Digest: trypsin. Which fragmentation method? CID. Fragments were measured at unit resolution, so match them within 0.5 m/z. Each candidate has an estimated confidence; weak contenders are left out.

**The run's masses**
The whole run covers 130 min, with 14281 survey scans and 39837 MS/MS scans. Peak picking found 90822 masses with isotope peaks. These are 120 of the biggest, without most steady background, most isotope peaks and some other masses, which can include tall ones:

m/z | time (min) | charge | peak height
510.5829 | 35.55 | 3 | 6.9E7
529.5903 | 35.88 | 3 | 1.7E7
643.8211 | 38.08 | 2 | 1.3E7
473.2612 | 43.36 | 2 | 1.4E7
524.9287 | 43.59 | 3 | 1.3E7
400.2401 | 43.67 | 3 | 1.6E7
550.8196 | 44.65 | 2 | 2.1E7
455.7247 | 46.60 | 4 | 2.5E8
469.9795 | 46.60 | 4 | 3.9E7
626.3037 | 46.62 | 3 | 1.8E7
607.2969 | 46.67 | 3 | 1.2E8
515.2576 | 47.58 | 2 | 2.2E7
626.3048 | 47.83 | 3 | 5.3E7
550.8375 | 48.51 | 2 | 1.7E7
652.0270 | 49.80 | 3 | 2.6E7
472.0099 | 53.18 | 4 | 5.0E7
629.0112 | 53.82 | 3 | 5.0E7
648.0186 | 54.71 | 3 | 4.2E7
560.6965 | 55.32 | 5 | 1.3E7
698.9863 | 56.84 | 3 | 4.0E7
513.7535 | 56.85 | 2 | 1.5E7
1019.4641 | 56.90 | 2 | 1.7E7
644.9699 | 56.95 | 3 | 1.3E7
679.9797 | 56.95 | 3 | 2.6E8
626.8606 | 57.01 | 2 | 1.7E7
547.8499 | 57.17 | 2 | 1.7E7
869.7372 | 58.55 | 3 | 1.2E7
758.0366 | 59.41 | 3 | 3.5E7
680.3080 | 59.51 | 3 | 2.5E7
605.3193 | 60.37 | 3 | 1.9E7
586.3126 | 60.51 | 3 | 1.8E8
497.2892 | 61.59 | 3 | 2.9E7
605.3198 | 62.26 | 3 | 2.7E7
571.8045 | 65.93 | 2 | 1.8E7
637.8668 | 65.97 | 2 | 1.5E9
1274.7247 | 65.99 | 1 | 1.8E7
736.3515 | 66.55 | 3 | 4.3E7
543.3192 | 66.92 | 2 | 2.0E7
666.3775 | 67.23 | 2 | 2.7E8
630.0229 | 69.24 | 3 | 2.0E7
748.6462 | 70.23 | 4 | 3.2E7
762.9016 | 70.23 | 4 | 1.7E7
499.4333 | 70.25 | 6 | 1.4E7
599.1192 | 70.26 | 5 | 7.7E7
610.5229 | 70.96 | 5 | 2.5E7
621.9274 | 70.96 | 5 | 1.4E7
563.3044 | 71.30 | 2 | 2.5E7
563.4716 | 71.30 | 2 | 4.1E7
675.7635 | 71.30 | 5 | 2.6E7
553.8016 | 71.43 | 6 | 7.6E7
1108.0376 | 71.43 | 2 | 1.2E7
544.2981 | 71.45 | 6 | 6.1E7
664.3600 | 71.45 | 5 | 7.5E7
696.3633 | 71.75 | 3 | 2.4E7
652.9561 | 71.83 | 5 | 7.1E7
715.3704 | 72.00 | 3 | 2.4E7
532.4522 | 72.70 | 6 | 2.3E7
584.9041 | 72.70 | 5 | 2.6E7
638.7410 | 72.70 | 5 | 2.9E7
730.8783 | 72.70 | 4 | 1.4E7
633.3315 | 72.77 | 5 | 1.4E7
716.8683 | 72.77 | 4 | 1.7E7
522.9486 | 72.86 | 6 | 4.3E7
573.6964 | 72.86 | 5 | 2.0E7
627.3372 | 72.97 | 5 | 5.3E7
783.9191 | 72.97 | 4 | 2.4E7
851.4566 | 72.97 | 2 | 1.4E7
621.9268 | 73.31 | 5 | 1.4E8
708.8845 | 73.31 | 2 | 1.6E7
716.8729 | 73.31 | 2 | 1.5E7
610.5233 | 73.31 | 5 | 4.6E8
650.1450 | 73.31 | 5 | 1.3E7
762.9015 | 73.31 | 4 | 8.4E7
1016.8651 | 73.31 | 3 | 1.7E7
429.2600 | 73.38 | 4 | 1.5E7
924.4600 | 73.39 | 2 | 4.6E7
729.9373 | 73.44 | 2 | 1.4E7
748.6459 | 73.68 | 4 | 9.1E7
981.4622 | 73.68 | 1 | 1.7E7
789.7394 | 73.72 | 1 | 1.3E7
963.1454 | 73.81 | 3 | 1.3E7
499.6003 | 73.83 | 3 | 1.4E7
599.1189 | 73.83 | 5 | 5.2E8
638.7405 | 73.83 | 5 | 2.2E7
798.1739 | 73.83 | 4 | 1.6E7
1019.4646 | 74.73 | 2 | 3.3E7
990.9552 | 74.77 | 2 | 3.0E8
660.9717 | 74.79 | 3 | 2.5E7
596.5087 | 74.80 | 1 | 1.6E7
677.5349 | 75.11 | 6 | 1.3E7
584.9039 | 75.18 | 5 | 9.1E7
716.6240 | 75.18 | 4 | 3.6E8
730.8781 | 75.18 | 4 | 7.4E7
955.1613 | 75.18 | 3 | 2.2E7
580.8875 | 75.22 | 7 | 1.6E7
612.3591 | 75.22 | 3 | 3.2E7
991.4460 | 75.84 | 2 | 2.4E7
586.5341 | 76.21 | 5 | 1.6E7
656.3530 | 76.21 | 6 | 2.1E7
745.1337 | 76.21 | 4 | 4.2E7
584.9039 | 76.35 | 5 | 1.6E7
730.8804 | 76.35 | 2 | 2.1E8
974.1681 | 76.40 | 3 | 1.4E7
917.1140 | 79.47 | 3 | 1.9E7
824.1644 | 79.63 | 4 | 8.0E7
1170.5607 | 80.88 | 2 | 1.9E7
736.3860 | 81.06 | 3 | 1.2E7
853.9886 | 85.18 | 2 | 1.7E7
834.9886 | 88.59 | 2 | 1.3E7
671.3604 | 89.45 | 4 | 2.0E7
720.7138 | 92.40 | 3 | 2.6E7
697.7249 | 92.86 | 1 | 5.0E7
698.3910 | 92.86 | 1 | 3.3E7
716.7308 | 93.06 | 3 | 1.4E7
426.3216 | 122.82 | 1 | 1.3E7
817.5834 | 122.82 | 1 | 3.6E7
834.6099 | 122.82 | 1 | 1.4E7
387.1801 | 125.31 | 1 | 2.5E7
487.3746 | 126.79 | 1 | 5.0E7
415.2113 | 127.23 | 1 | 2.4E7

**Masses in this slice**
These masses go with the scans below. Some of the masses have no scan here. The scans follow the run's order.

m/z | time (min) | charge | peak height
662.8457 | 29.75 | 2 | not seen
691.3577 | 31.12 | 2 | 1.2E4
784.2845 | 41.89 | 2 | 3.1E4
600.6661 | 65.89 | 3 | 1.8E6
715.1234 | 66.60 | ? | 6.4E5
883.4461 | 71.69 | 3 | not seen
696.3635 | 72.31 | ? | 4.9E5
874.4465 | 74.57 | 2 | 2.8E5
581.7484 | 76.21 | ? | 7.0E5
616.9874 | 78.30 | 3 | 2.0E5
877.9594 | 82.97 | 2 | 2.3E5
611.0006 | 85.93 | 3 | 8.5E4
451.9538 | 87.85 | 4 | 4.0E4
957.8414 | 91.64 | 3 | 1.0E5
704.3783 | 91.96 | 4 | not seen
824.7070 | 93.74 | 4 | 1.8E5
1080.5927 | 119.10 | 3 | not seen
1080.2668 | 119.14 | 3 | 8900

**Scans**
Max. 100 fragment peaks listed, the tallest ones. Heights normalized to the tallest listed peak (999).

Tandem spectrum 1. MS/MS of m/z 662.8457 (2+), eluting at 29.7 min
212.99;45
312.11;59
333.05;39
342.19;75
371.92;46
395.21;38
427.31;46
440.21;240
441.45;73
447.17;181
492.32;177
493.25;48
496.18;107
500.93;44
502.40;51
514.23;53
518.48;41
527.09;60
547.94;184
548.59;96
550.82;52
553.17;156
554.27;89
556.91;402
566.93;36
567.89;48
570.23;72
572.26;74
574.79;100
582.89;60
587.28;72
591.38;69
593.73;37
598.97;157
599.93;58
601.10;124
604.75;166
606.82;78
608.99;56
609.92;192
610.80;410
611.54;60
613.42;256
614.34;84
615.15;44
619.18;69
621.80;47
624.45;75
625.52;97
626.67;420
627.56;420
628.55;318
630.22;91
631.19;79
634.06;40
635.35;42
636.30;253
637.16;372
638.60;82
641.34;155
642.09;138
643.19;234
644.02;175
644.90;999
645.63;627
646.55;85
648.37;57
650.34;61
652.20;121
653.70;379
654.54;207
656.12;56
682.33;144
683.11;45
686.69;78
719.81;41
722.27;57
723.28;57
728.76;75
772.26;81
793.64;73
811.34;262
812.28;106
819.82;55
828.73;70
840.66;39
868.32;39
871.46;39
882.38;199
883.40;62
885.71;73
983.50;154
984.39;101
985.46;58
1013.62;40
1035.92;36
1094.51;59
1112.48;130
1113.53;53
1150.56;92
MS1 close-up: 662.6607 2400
Possible peptides:
- VLETAEEIQHR, 0.99
Peak annotations: 312.11: y2, 342.19: b3, 440.21: y3, 492.32: y8^2+, 496.18: b5-18, 514.23: b5, 553.17: y4, 556.91: y9^2+, 613.42: y10^2+, 643.19: b6, 653.70: p-18^2+, 682.33: y5, 772.26: b7, 811.34: y6, 812.28: y6 isotope, 882.38: y7, 883.40: y7 isotope, 983.50: y8, 984.39: y8 isotope, 1094.51: y9-18, 1112.48: y9, 1113.53: y9 isotope, 1150.56: b10

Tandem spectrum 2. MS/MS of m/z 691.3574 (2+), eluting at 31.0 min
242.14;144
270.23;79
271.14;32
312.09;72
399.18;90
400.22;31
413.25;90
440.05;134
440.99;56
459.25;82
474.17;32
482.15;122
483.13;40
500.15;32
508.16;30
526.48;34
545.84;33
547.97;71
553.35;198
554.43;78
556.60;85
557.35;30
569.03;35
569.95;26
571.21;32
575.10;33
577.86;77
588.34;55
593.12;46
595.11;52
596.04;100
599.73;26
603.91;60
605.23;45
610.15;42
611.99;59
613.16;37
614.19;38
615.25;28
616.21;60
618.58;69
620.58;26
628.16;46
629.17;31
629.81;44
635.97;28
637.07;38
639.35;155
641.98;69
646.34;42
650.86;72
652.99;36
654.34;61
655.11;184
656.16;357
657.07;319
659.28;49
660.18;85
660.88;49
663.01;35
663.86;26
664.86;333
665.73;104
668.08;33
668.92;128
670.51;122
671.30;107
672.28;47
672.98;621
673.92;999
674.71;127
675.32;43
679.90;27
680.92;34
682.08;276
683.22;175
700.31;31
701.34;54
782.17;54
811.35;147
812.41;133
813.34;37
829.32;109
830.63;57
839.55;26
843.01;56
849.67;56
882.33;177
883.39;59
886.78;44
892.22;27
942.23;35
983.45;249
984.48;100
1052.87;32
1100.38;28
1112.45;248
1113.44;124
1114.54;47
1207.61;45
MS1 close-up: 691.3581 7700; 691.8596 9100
Compared with scan 1, this peptide measures about 57.02 Da heavier. Recurring here: that scan's y2, y3, y6, y7, y8, y9 and y9^2+. Shifted by that mass: scan 1's b3 to 399.18, b5 to 571.21, b6 to 700.31, b7 to 829.32.
Possible peptides:
- [Carbamidomethyl]-VLETAEEIQHR, 0.60
Peak annotations: 242.14: a2, 270.23: b2, 312.09: y2, 399.18: b3, 400.22: b3 isotope, 440.05: y3, 440.99: y3 isotope, 482.15: b4-18, 483.13: b4-18 isotope, 500.15: b4, 553.35: y4 or b5-18, 556.60: y9^2+, 571.21: b5, 700.31: b6, 811.35: y6, 829.32: b7, 882.33: y7, 883.39: y7 isotope, 983.45: y8, 984.48: y8 isotope, 1112.45: y9, 1113.44: y9 isotope

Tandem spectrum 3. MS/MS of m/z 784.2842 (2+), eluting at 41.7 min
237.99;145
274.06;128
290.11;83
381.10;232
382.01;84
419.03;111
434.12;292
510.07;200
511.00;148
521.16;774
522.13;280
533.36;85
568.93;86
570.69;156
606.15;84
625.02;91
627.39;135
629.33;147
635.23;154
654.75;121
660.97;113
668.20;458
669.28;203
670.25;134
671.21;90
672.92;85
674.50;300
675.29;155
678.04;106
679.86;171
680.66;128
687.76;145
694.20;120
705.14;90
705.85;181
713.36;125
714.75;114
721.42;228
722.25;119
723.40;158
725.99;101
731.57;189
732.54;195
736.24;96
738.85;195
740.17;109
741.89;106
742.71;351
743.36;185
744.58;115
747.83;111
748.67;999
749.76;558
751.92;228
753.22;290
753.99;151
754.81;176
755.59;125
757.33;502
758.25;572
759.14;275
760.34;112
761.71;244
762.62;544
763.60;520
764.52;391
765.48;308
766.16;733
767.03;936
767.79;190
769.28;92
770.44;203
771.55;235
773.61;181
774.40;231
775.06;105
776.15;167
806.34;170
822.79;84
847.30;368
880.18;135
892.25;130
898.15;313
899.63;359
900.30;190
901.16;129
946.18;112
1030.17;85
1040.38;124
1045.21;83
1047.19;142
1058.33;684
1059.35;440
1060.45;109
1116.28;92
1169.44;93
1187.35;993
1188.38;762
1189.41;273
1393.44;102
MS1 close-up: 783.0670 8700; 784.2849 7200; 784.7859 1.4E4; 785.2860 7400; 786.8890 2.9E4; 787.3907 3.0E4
Possible peptides:
- [Carbamidomethyl]-YC[Carbamidomethyl]EC[Carbamidomethyl]DDFSC[Carbamidomethyl]VR, 0.90
Peak annotations: 274.06: y2, 381.10: b2, 382.01: b2 isotope, 434.12: y3, 510.07: b3, 521.16: y4, 522.13: y4 isotope, 668.20: y5, 669.28: y5 isotope, 898.15: y7, 900.30: b6, 901.16: b6 isotope, 1047.19: b7, 1058.33: y8, 1059.35: y8 isotope, 1116.28: b8-18, 1187.35: y9, 1188.38: y9 isotope, 1393.44: b10

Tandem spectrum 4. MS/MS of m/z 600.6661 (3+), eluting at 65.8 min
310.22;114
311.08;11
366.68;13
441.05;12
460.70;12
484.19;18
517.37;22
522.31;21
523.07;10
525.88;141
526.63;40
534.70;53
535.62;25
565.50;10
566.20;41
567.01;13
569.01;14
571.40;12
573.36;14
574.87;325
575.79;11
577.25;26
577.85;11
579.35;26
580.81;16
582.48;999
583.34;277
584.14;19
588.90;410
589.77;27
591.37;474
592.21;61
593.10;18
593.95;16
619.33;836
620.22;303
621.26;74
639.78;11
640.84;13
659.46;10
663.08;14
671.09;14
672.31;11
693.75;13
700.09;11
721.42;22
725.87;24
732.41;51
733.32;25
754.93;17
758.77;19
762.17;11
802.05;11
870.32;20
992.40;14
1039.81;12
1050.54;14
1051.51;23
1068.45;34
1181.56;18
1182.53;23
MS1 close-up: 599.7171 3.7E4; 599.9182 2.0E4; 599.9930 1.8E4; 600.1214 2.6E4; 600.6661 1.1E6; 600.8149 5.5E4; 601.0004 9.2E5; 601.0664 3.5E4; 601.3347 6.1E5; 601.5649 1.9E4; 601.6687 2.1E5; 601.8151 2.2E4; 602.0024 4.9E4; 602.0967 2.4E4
Possible peptides:
- [Carbamidomethyl]-IHLISMQSTIPYALR, 0.50
- IH[Carbamidomethyl]LISMQSTIPYALR, 0.15
The peaks do not settle the modification site.
Peak annotations, assuming the first: 310.22: y5^2+, 522.31: y4, 525.88: b9-18^2+, 534.70: b9^2+, 582.48: b10-18^2+, 591.37: b10^2+, 619.33: y5, 620.22: y5 isotope, 721.42: b12^2+, 732.41: y6, 733.32: y6 isotope, 1051.51: b9-17, 1068.45: b9

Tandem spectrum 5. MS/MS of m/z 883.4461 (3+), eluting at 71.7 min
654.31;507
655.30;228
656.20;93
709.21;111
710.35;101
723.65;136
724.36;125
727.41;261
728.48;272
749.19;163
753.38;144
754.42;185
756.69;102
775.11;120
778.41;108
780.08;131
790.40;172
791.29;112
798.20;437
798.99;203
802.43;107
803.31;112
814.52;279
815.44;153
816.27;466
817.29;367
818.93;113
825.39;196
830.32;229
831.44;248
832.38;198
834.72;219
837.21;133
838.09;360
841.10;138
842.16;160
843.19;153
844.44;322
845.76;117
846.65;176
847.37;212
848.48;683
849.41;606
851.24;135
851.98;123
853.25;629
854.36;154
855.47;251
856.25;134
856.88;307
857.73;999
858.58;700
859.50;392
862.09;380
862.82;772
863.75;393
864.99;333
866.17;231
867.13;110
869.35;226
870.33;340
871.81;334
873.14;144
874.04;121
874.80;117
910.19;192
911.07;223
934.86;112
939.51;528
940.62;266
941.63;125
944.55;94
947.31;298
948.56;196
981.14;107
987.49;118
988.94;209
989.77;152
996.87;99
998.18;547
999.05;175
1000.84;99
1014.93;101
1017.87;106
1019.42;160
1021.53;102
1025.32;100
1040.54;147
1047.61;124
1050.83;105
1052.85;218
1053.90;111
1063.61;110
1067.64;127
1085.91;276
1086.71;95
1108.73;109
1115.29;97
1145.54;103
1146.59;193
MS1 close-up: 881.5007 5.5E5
Possible peptides:
- [Carbamidomethyl]-TFSHELSDFGLESTTGEVPVVAIR, 0.25
- TFSH[Carbamidomethyl]ELSDFGLESTTGEVPVVAIR, 0.05
The peaks do not settle the modification site.
Peak annotations, assuming the first: 654.31: y6, 655.30: y6 isotope, 753.38: y7, 838.09: y16^2+, 855.47: b15^2+, 939.51: y9, 940.62: y9 isotope, 948.56: b17^2+, 998.18: b18^2+, 1040.54: y10

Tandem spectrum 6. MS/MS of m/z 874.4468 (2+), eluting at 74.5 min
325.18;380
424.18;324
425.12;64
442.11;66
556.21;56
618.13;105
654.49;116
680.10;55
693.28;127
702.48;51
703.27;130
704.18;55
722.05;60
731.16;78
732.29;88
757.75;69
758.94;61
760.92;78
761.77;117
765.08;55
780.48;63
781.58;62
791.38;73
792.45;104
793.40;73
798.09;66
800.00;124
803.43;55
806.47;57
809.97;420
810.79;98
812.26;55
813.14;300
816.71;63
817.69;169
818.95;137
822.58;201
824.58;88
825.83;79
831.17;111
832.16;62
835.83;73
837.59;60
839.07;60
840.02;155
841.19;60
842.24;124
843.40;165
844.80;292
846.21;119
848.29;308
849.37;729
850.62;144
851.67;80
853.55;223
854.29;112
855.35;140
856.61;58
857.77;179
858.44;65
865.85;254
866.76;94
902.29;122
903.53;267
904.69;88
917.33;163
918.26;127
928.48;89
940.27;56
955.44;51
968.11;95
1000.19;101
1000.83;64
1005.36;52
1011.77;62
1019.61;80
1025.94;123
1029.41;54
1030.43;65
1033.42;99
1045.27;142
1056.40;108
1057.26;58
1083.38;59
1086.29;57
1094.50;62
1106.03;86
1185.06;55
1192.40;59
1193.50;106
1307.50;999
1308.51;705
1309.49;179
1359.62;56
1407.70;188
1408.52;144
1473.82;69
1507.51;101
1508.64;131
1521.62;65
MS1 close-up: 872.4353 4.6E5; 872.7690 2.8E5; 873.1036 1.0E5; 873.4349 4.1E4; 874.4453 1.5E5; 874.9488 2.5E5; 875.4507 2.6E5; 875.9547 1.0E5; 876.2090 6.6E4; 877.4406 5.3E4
Possible peptides:
- [Carbamidomethyl]-AVLSQFQADLDNLEK, 0.35
Peak annotations: 424.18: y7^2+, 556.21: b5, 618.13: y5, 703.27: b6, 704.18: b6 isotope, 731.16: y6, 760.92: y13^2+, 803.43: a7, 831.17: b7, 832.16: b7 isotope, 846.21: y7, 902.29: b8, 917.33: y8, 1045.27: y9, 1192.40: y10, 1359.62: b12, 1407.70: y12, 1408.52: y12 isotope

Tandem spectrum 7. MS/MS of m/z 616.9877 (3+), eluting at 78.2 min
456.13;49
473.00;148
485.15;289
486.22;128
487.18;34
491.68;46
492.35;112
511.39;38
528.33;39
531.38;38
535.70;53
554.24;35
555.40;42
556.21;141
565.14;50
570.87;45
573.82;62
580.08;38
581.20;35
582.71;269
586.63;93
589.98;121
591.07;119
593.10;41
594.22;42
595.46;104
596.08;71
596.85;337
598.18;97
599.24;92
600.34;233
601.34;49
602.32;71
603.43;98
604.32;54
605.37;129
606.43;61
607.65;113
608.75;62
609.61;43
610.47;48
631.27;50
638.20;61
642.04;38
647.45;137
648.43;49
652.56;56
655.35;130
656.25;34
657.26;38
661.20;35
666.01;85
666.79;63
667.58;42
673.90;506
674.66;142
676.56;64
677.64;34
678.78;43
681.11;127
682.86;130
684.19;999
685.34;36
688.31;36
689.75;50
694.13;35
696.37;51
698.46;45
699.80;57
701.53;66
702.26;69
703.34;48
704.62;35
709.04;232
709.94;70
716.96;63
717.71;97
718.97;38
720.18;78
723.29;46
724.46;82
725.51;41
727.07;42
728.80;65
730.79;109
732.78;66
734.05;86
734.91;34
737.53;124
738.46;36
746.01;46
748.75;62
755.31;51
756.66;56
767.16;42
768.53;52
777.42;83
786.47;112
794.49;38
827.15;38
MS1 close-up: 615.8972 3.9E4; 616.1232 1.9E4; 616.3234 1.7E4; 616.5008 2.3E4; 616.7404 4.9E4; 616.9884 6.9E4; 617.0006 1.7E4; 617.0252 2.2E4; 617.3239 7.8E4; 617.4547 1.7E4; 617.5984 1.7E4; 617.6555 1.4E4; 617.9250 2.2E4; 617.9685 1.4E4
Possible peptides: not identified

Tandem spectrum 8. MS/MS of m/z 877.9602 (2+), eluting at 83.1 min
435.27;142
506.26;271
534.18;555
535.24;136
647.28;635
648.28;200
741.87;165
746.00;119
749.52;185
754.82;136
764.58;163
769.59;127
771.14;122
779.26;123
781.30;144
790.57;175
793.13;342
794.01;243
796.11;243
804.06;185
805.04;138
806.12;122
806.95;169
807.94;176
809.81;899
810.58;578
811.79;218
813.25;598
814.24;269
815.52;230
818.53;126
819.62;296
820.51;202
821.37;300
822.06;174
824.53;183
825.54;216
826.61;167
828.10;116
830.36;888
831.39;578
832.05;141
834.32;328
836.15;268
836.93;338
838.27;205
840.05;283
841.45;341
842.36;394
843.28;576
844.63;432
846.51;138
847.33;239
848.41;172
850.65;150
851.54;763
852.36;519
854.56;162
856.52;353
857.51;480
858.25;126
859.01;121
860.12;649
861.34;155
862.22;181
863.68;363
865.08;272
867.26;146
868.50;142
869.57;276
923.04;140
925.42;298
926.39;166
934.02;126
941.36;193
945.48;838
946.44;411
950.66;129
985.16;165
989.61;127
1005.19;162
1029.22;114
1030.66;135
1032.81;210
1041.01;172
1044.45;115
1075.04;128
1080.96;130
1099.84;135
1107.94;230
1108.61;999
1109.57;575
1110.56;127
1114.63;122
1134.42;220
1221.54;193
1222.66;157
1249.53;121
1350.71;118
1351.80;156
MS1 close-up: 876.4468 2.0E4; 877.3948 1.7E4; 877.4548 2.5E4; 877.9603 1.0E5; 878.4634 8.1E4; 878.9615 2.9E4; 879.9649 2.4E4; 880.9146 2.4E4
Possible peptides:
- [Carbamidomethyl]-VTFEIYDPNLAFLR, 0.60
Peak annotations: 435.27: y3, 506.26: y4 or a4, 534.18: b4, 535.24: b4 isotope, 647.28: b5, 648.28: b5 isotope, 749.52: y12^2+, 830.36: y7, 831.39: y7 isotope, 925.42: b7, 926.39: b7 isotope, 945.48: y8, 946.44: y8 isotope, 1108.61: y9, 1109.57: y9 isotope, 1221.54: y10, 1222.66: y10 isotope, 1249.53: b10, 1350.71: y11

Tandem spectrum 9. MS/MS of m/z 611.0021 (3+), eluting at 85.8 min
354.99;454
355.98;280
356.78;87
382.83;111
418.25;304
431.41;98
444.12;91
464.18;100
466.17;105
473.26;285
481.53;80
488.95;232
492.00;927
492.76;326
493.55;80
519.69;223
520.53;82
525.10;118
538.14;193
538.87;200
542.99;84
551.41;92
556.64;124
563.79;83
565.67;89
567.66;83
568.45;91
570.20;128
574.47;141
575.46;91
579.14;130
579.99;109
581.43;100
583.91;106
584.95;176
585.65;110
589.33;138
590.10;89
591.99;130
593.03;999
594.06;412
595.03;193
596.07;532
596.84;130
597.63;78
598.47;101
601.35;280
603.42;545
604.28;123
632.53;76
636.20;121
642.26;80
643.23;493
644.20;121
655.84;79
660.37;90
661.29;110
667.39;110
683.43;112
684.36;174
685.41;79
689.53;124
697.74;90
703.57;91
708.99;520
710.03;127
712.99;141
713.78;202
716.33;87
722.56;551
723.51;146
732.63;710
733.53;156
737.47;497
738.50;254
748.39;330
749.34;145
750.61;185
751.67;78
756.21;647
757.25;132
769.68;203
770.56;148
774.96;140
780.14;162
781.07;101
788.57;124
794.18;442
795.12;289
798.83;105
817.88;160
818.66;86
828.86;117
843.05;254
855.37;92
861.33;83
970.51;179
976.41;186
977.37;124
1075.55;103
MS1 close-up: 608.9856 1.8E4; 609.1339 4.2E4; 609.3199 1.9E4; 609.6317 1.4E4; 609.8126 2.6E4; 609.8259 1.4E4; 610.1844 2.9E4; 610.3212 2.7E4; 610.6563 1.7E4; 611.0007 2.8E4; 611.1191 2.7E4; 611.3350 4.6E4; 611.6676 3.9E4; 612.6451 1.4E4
Possible peptides: unknown

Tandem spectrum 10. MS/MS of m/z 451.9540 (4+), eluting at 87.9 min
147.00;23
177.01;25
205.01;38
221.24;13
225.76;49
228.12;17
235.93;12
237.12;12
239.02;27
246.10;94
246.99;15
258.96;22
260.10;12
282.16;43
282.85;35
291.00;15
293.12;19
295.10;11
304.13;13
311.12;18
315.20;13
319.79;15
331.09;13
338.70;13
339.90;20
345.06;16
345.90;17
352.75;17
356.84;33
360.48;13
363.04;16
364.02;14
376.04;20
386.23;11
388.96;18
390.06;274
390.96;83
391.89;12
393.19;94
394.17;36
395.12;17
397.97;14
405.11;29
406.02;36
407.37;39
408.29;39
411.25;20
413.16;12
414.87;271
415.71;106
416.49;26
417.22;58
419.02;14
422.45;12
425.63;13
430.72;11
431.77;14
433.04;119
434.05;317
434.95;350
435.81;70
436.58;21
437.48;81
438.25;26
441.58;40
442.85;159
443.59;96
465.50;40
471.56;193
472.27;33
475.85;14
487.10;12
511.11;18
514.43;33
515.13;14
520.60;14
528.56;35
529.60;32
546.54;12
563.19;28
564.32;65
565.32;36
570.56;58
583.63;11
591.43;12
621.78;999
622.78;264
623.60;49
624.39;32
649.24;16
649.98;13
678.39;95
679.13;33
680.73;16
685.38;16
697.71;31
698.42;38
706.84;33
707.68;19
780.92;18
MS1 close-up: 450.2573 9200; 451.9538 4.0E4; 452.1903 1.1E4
Possible peptides: unassigned

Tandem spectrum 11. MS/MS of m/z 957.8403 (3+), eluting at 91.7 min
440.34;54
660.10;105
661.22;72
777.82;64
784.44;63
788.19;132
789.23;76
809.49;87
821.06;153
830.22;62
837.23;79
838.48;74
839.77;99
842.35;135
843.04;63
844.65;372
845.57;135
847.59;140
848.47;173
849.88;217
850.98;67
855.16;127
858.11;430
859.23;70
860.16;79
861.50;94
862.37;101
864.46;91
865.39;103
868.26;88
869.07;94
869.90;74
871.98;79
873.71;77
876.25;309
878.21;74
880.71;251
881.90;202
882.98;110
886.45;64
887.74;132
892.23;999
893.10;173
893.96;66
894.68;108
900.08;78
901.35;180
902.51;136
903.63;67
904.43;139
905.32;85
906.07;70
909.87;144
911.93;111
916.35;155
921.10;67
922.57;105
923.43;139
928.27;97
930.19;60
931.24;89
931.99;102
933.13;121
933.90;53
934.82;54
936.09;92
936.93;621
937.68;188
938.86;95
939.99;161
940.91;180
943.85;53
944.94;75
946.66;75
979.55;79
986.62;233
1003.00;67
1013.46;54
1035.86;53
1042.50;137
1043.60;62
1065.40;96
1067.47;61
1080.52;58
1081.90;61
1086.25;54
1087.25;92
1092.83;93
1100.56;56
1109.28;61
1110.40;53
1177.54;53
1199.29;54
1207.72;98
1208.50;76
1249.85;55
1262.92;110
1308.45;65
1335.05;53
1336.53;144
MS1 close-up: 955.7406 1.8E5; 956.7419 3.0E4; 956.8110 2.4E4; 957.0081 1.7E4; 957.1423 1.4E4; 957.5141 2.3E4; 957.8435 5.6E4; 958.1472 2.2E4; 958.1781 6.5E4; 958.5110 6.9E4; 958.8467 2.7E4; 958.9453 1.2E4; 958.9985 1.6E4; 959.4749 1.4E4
Possible peptides:
- LGSLSPGVLDGLSQLQELYLQNND[Carbamidomethyl]LK, 0.35
Peak annotations: 440.34: b5-18, 788.19: y6, 789.23: y6 isotope, 838.48: y13^2+, 901.35: y7, 904.43: b18^2+, 1042.50: b20^2+, 1177.54: y9, 1207.72: y21^2+

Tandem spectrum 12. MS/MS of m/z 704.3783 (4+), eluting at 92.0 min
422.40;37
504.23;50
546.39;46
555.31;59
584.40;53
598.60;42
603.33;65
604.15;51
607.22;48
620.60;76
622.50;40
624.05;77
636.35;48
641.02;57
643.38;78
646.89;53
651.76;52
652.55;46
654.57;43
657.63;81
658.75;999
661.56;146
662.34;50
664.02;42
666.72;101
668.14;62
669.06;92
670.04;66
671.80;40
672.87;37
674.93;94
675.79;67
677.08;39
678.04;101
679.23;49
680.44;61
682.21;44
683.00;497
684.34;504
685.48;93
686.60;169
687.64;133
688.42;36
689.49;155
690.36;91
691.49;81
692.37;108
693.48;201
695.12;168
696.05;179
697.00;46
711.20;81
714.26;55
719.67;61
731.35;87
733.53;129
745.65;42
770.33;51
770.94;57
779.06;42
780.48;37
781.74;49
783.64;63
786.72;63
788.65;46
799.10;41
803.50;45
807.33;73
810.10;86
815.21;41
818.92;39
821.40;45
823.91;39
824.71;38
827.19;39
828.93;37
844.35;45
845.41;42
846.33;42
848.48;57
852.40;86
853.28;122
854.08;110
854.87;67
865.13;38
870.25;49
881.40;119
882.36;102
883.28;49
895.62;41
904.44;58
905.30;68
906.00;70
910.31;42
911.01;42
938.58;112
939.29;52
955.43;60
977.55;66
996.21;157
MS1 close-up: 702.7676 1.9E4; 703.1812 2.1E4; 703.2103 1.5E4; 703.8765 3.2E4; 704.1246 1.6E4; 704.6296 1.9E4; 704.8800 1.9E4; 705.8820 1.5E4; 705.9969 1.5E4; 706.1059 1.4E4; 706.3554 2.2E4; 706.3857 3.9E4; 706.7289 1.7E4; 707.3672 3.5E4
Possible peptides:
- LGSLSPGVLDGLSQLQELYLQNNDLK, 0.90
Peak annotations: 555.31: b6, 603.33: y5, 689.49: y11^2+, 693.48: b8-18, 731.35: y6, 810.10: y13^2+, 938.58: y16^2+, 996.21: y17^2+

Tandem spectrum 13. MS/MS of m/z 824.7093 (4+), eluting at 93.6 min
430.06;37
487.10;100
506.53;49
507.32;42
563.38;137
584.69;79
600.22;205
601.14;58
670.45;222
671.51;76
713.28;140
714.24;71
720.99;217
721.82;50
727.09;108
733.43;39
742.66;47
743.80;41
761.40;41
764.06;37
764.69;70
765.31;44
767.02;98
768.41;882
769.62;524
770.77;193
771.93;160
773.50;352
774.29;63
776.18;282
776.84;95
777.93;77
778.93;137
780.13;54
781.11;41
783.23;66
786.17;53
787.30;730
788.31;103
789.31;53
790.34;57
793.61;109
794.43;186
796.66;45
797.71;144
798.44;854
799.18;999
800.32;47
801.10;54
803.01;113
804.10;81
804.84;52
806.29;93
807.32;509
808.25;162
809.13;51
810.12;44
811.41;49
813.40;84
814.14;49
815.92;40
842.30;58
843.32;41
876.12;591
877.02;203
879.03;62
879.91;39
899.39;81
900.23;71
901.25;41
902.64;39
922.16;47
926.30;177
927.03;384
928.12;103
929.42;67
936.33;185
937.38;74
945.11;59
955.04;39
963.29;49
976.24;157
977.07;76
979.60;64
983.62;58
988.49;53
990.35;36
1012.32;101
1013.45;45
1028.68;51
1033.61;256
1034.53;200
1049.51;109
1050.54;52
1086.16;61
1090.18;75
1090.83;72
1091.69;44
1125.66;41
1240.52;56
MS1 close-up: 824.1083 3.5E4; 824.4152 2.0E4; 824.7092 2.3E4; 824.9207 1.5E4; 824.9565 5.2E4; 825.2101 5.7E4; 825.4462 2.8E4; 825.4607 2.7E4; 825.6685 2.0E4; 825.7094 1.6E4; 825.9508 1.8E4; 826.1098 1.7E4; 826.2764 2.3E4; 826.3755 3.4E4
Possible peptides: none found

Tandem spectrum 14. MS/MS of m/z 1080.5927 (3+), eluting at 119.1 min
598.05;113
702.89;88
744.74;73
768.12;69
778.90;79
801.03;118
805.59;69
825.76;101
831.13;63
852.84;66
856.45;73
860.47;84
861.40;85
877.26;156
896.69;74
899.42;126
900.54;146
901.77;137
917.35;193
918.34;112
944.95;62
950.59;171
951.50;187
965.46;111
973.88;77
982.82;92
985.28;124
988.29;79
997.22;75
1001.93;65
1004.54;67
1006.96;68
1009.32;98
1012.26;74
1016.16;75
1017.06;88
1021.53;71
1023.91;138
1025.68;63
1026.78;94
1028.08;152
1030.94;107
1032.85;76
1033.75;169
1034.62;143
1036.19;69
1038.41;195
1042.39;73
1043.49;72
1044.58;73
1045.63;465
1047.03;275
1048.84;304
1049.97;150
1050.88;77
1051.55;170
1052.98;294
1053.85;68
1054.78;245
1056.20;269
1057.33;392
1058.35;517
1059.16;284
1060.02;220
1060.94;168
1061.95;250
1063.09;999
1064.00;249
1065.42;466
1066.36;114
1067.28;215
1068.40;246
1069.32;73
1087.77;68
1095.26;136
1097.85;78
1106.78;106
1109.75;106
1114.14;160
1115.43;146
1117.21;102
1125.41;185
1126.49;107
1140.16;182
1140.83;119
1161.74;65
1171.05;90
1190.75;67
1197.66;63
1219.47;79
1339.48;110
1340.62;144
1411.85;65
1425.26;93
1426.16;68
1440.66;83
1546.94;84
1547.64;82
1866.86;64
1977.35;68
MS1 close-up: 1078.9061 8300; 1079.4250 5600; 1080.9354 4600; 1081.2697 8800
Possible peptides: no confident match

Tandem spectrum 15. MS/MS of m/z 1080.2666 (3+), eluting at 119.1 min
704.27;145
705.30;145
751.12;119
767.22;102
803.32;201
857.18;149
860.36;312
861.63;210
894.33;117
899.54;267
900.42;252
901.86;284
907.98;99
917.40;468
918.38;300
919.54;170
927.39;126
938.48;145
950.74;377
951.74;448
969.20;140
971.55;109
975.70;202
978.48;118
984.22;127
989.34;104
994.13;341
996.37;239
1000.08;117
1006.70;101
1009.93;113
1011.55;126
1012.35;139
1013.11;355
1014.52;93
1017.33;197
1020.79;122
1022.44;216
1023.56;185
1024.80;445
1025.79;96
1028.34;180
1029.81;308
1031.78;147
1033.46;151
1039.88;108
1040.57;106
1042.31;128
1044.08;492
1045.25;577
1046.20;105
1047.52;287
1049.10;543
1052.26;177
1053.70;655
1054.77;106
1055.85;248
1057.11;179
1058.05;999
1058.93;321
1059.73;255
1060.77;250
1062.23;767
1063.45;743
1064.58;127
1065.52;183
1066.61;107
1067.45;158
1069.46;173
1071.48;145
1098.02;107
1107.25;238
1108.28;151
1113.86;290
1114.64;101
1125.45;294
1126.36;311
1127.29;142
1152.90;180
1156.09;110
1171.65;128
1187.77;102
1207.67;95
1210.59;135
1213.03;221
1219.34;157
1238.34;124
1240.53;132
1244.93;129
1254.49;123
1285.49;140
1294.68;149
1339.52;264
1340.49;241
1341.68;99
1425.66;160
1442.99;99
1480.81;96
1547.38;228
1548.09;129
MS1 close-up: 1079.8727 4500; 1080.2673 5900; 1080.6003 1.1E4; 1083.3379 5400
Possible peptides:
- SENVQDLLLLDVTPLSLGIETAGGVMTVLIK, 0.90
Peak annotations: 704.27: y6, 803.32: y7, 860.36: y8, 917.40: y9, 918.38: y9 isotope, 950.74: y19^2+, 1000.08: y20^2+, 1012.35: b9, 1058.05: y21^2+, 1071.48: y11-18, 1125.45: b10, 1126.36: b21^2+, 1240.53: b11, 1339.52: b12, 1340.49: b12 isotope

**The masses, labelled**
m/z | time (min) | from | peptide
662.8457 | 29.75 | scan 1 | VLETAEEIQHR
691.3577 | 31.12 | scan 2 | [Carbamidomethyl]-VLETAEEIQHR (uncertain)
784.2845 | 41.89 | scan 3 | [Carbamidomethyl]-YC[Carbamidomethyl]EC[Carbamidomethyl]DDFSC[Carbamidomethyl]VR
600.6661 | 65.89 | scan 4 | [Carbamidomethyl]-IHLISMQSTIPYALR (only a guess)
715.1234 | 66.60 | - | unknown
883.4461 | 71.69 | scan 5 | [Carbamidomethyl]-TFSHELSDFGLESTTGEVPVVAIR (only a guess)
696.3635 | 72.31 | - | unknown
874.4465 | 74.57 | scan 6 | [Carbamidomethyl]-AVLSQFQADLDNLEK (only a guess)
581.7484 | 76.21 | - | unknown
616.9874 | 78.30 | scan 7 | unknown
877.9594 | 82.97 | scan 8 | [Carbamidomethyl]-VTFEIYDPNLAFLR (uncertain)
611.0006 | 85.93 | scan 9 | unknown
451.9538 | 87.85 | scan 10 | unknown
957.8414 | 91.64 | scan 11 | LGSLSPGVLDGLSQLQELYLQNND[Carbamidomethyl]LK (only a guess)
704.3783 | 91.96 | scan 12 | LGSLSPGVLDGLSQLQELYLQNNDLK
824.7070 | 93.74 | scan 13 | unknown
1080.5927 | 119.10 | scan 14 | unknown
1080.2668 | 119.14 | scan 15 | SENVQDLLLLDVTPLSLGIETAGGVMTVLIK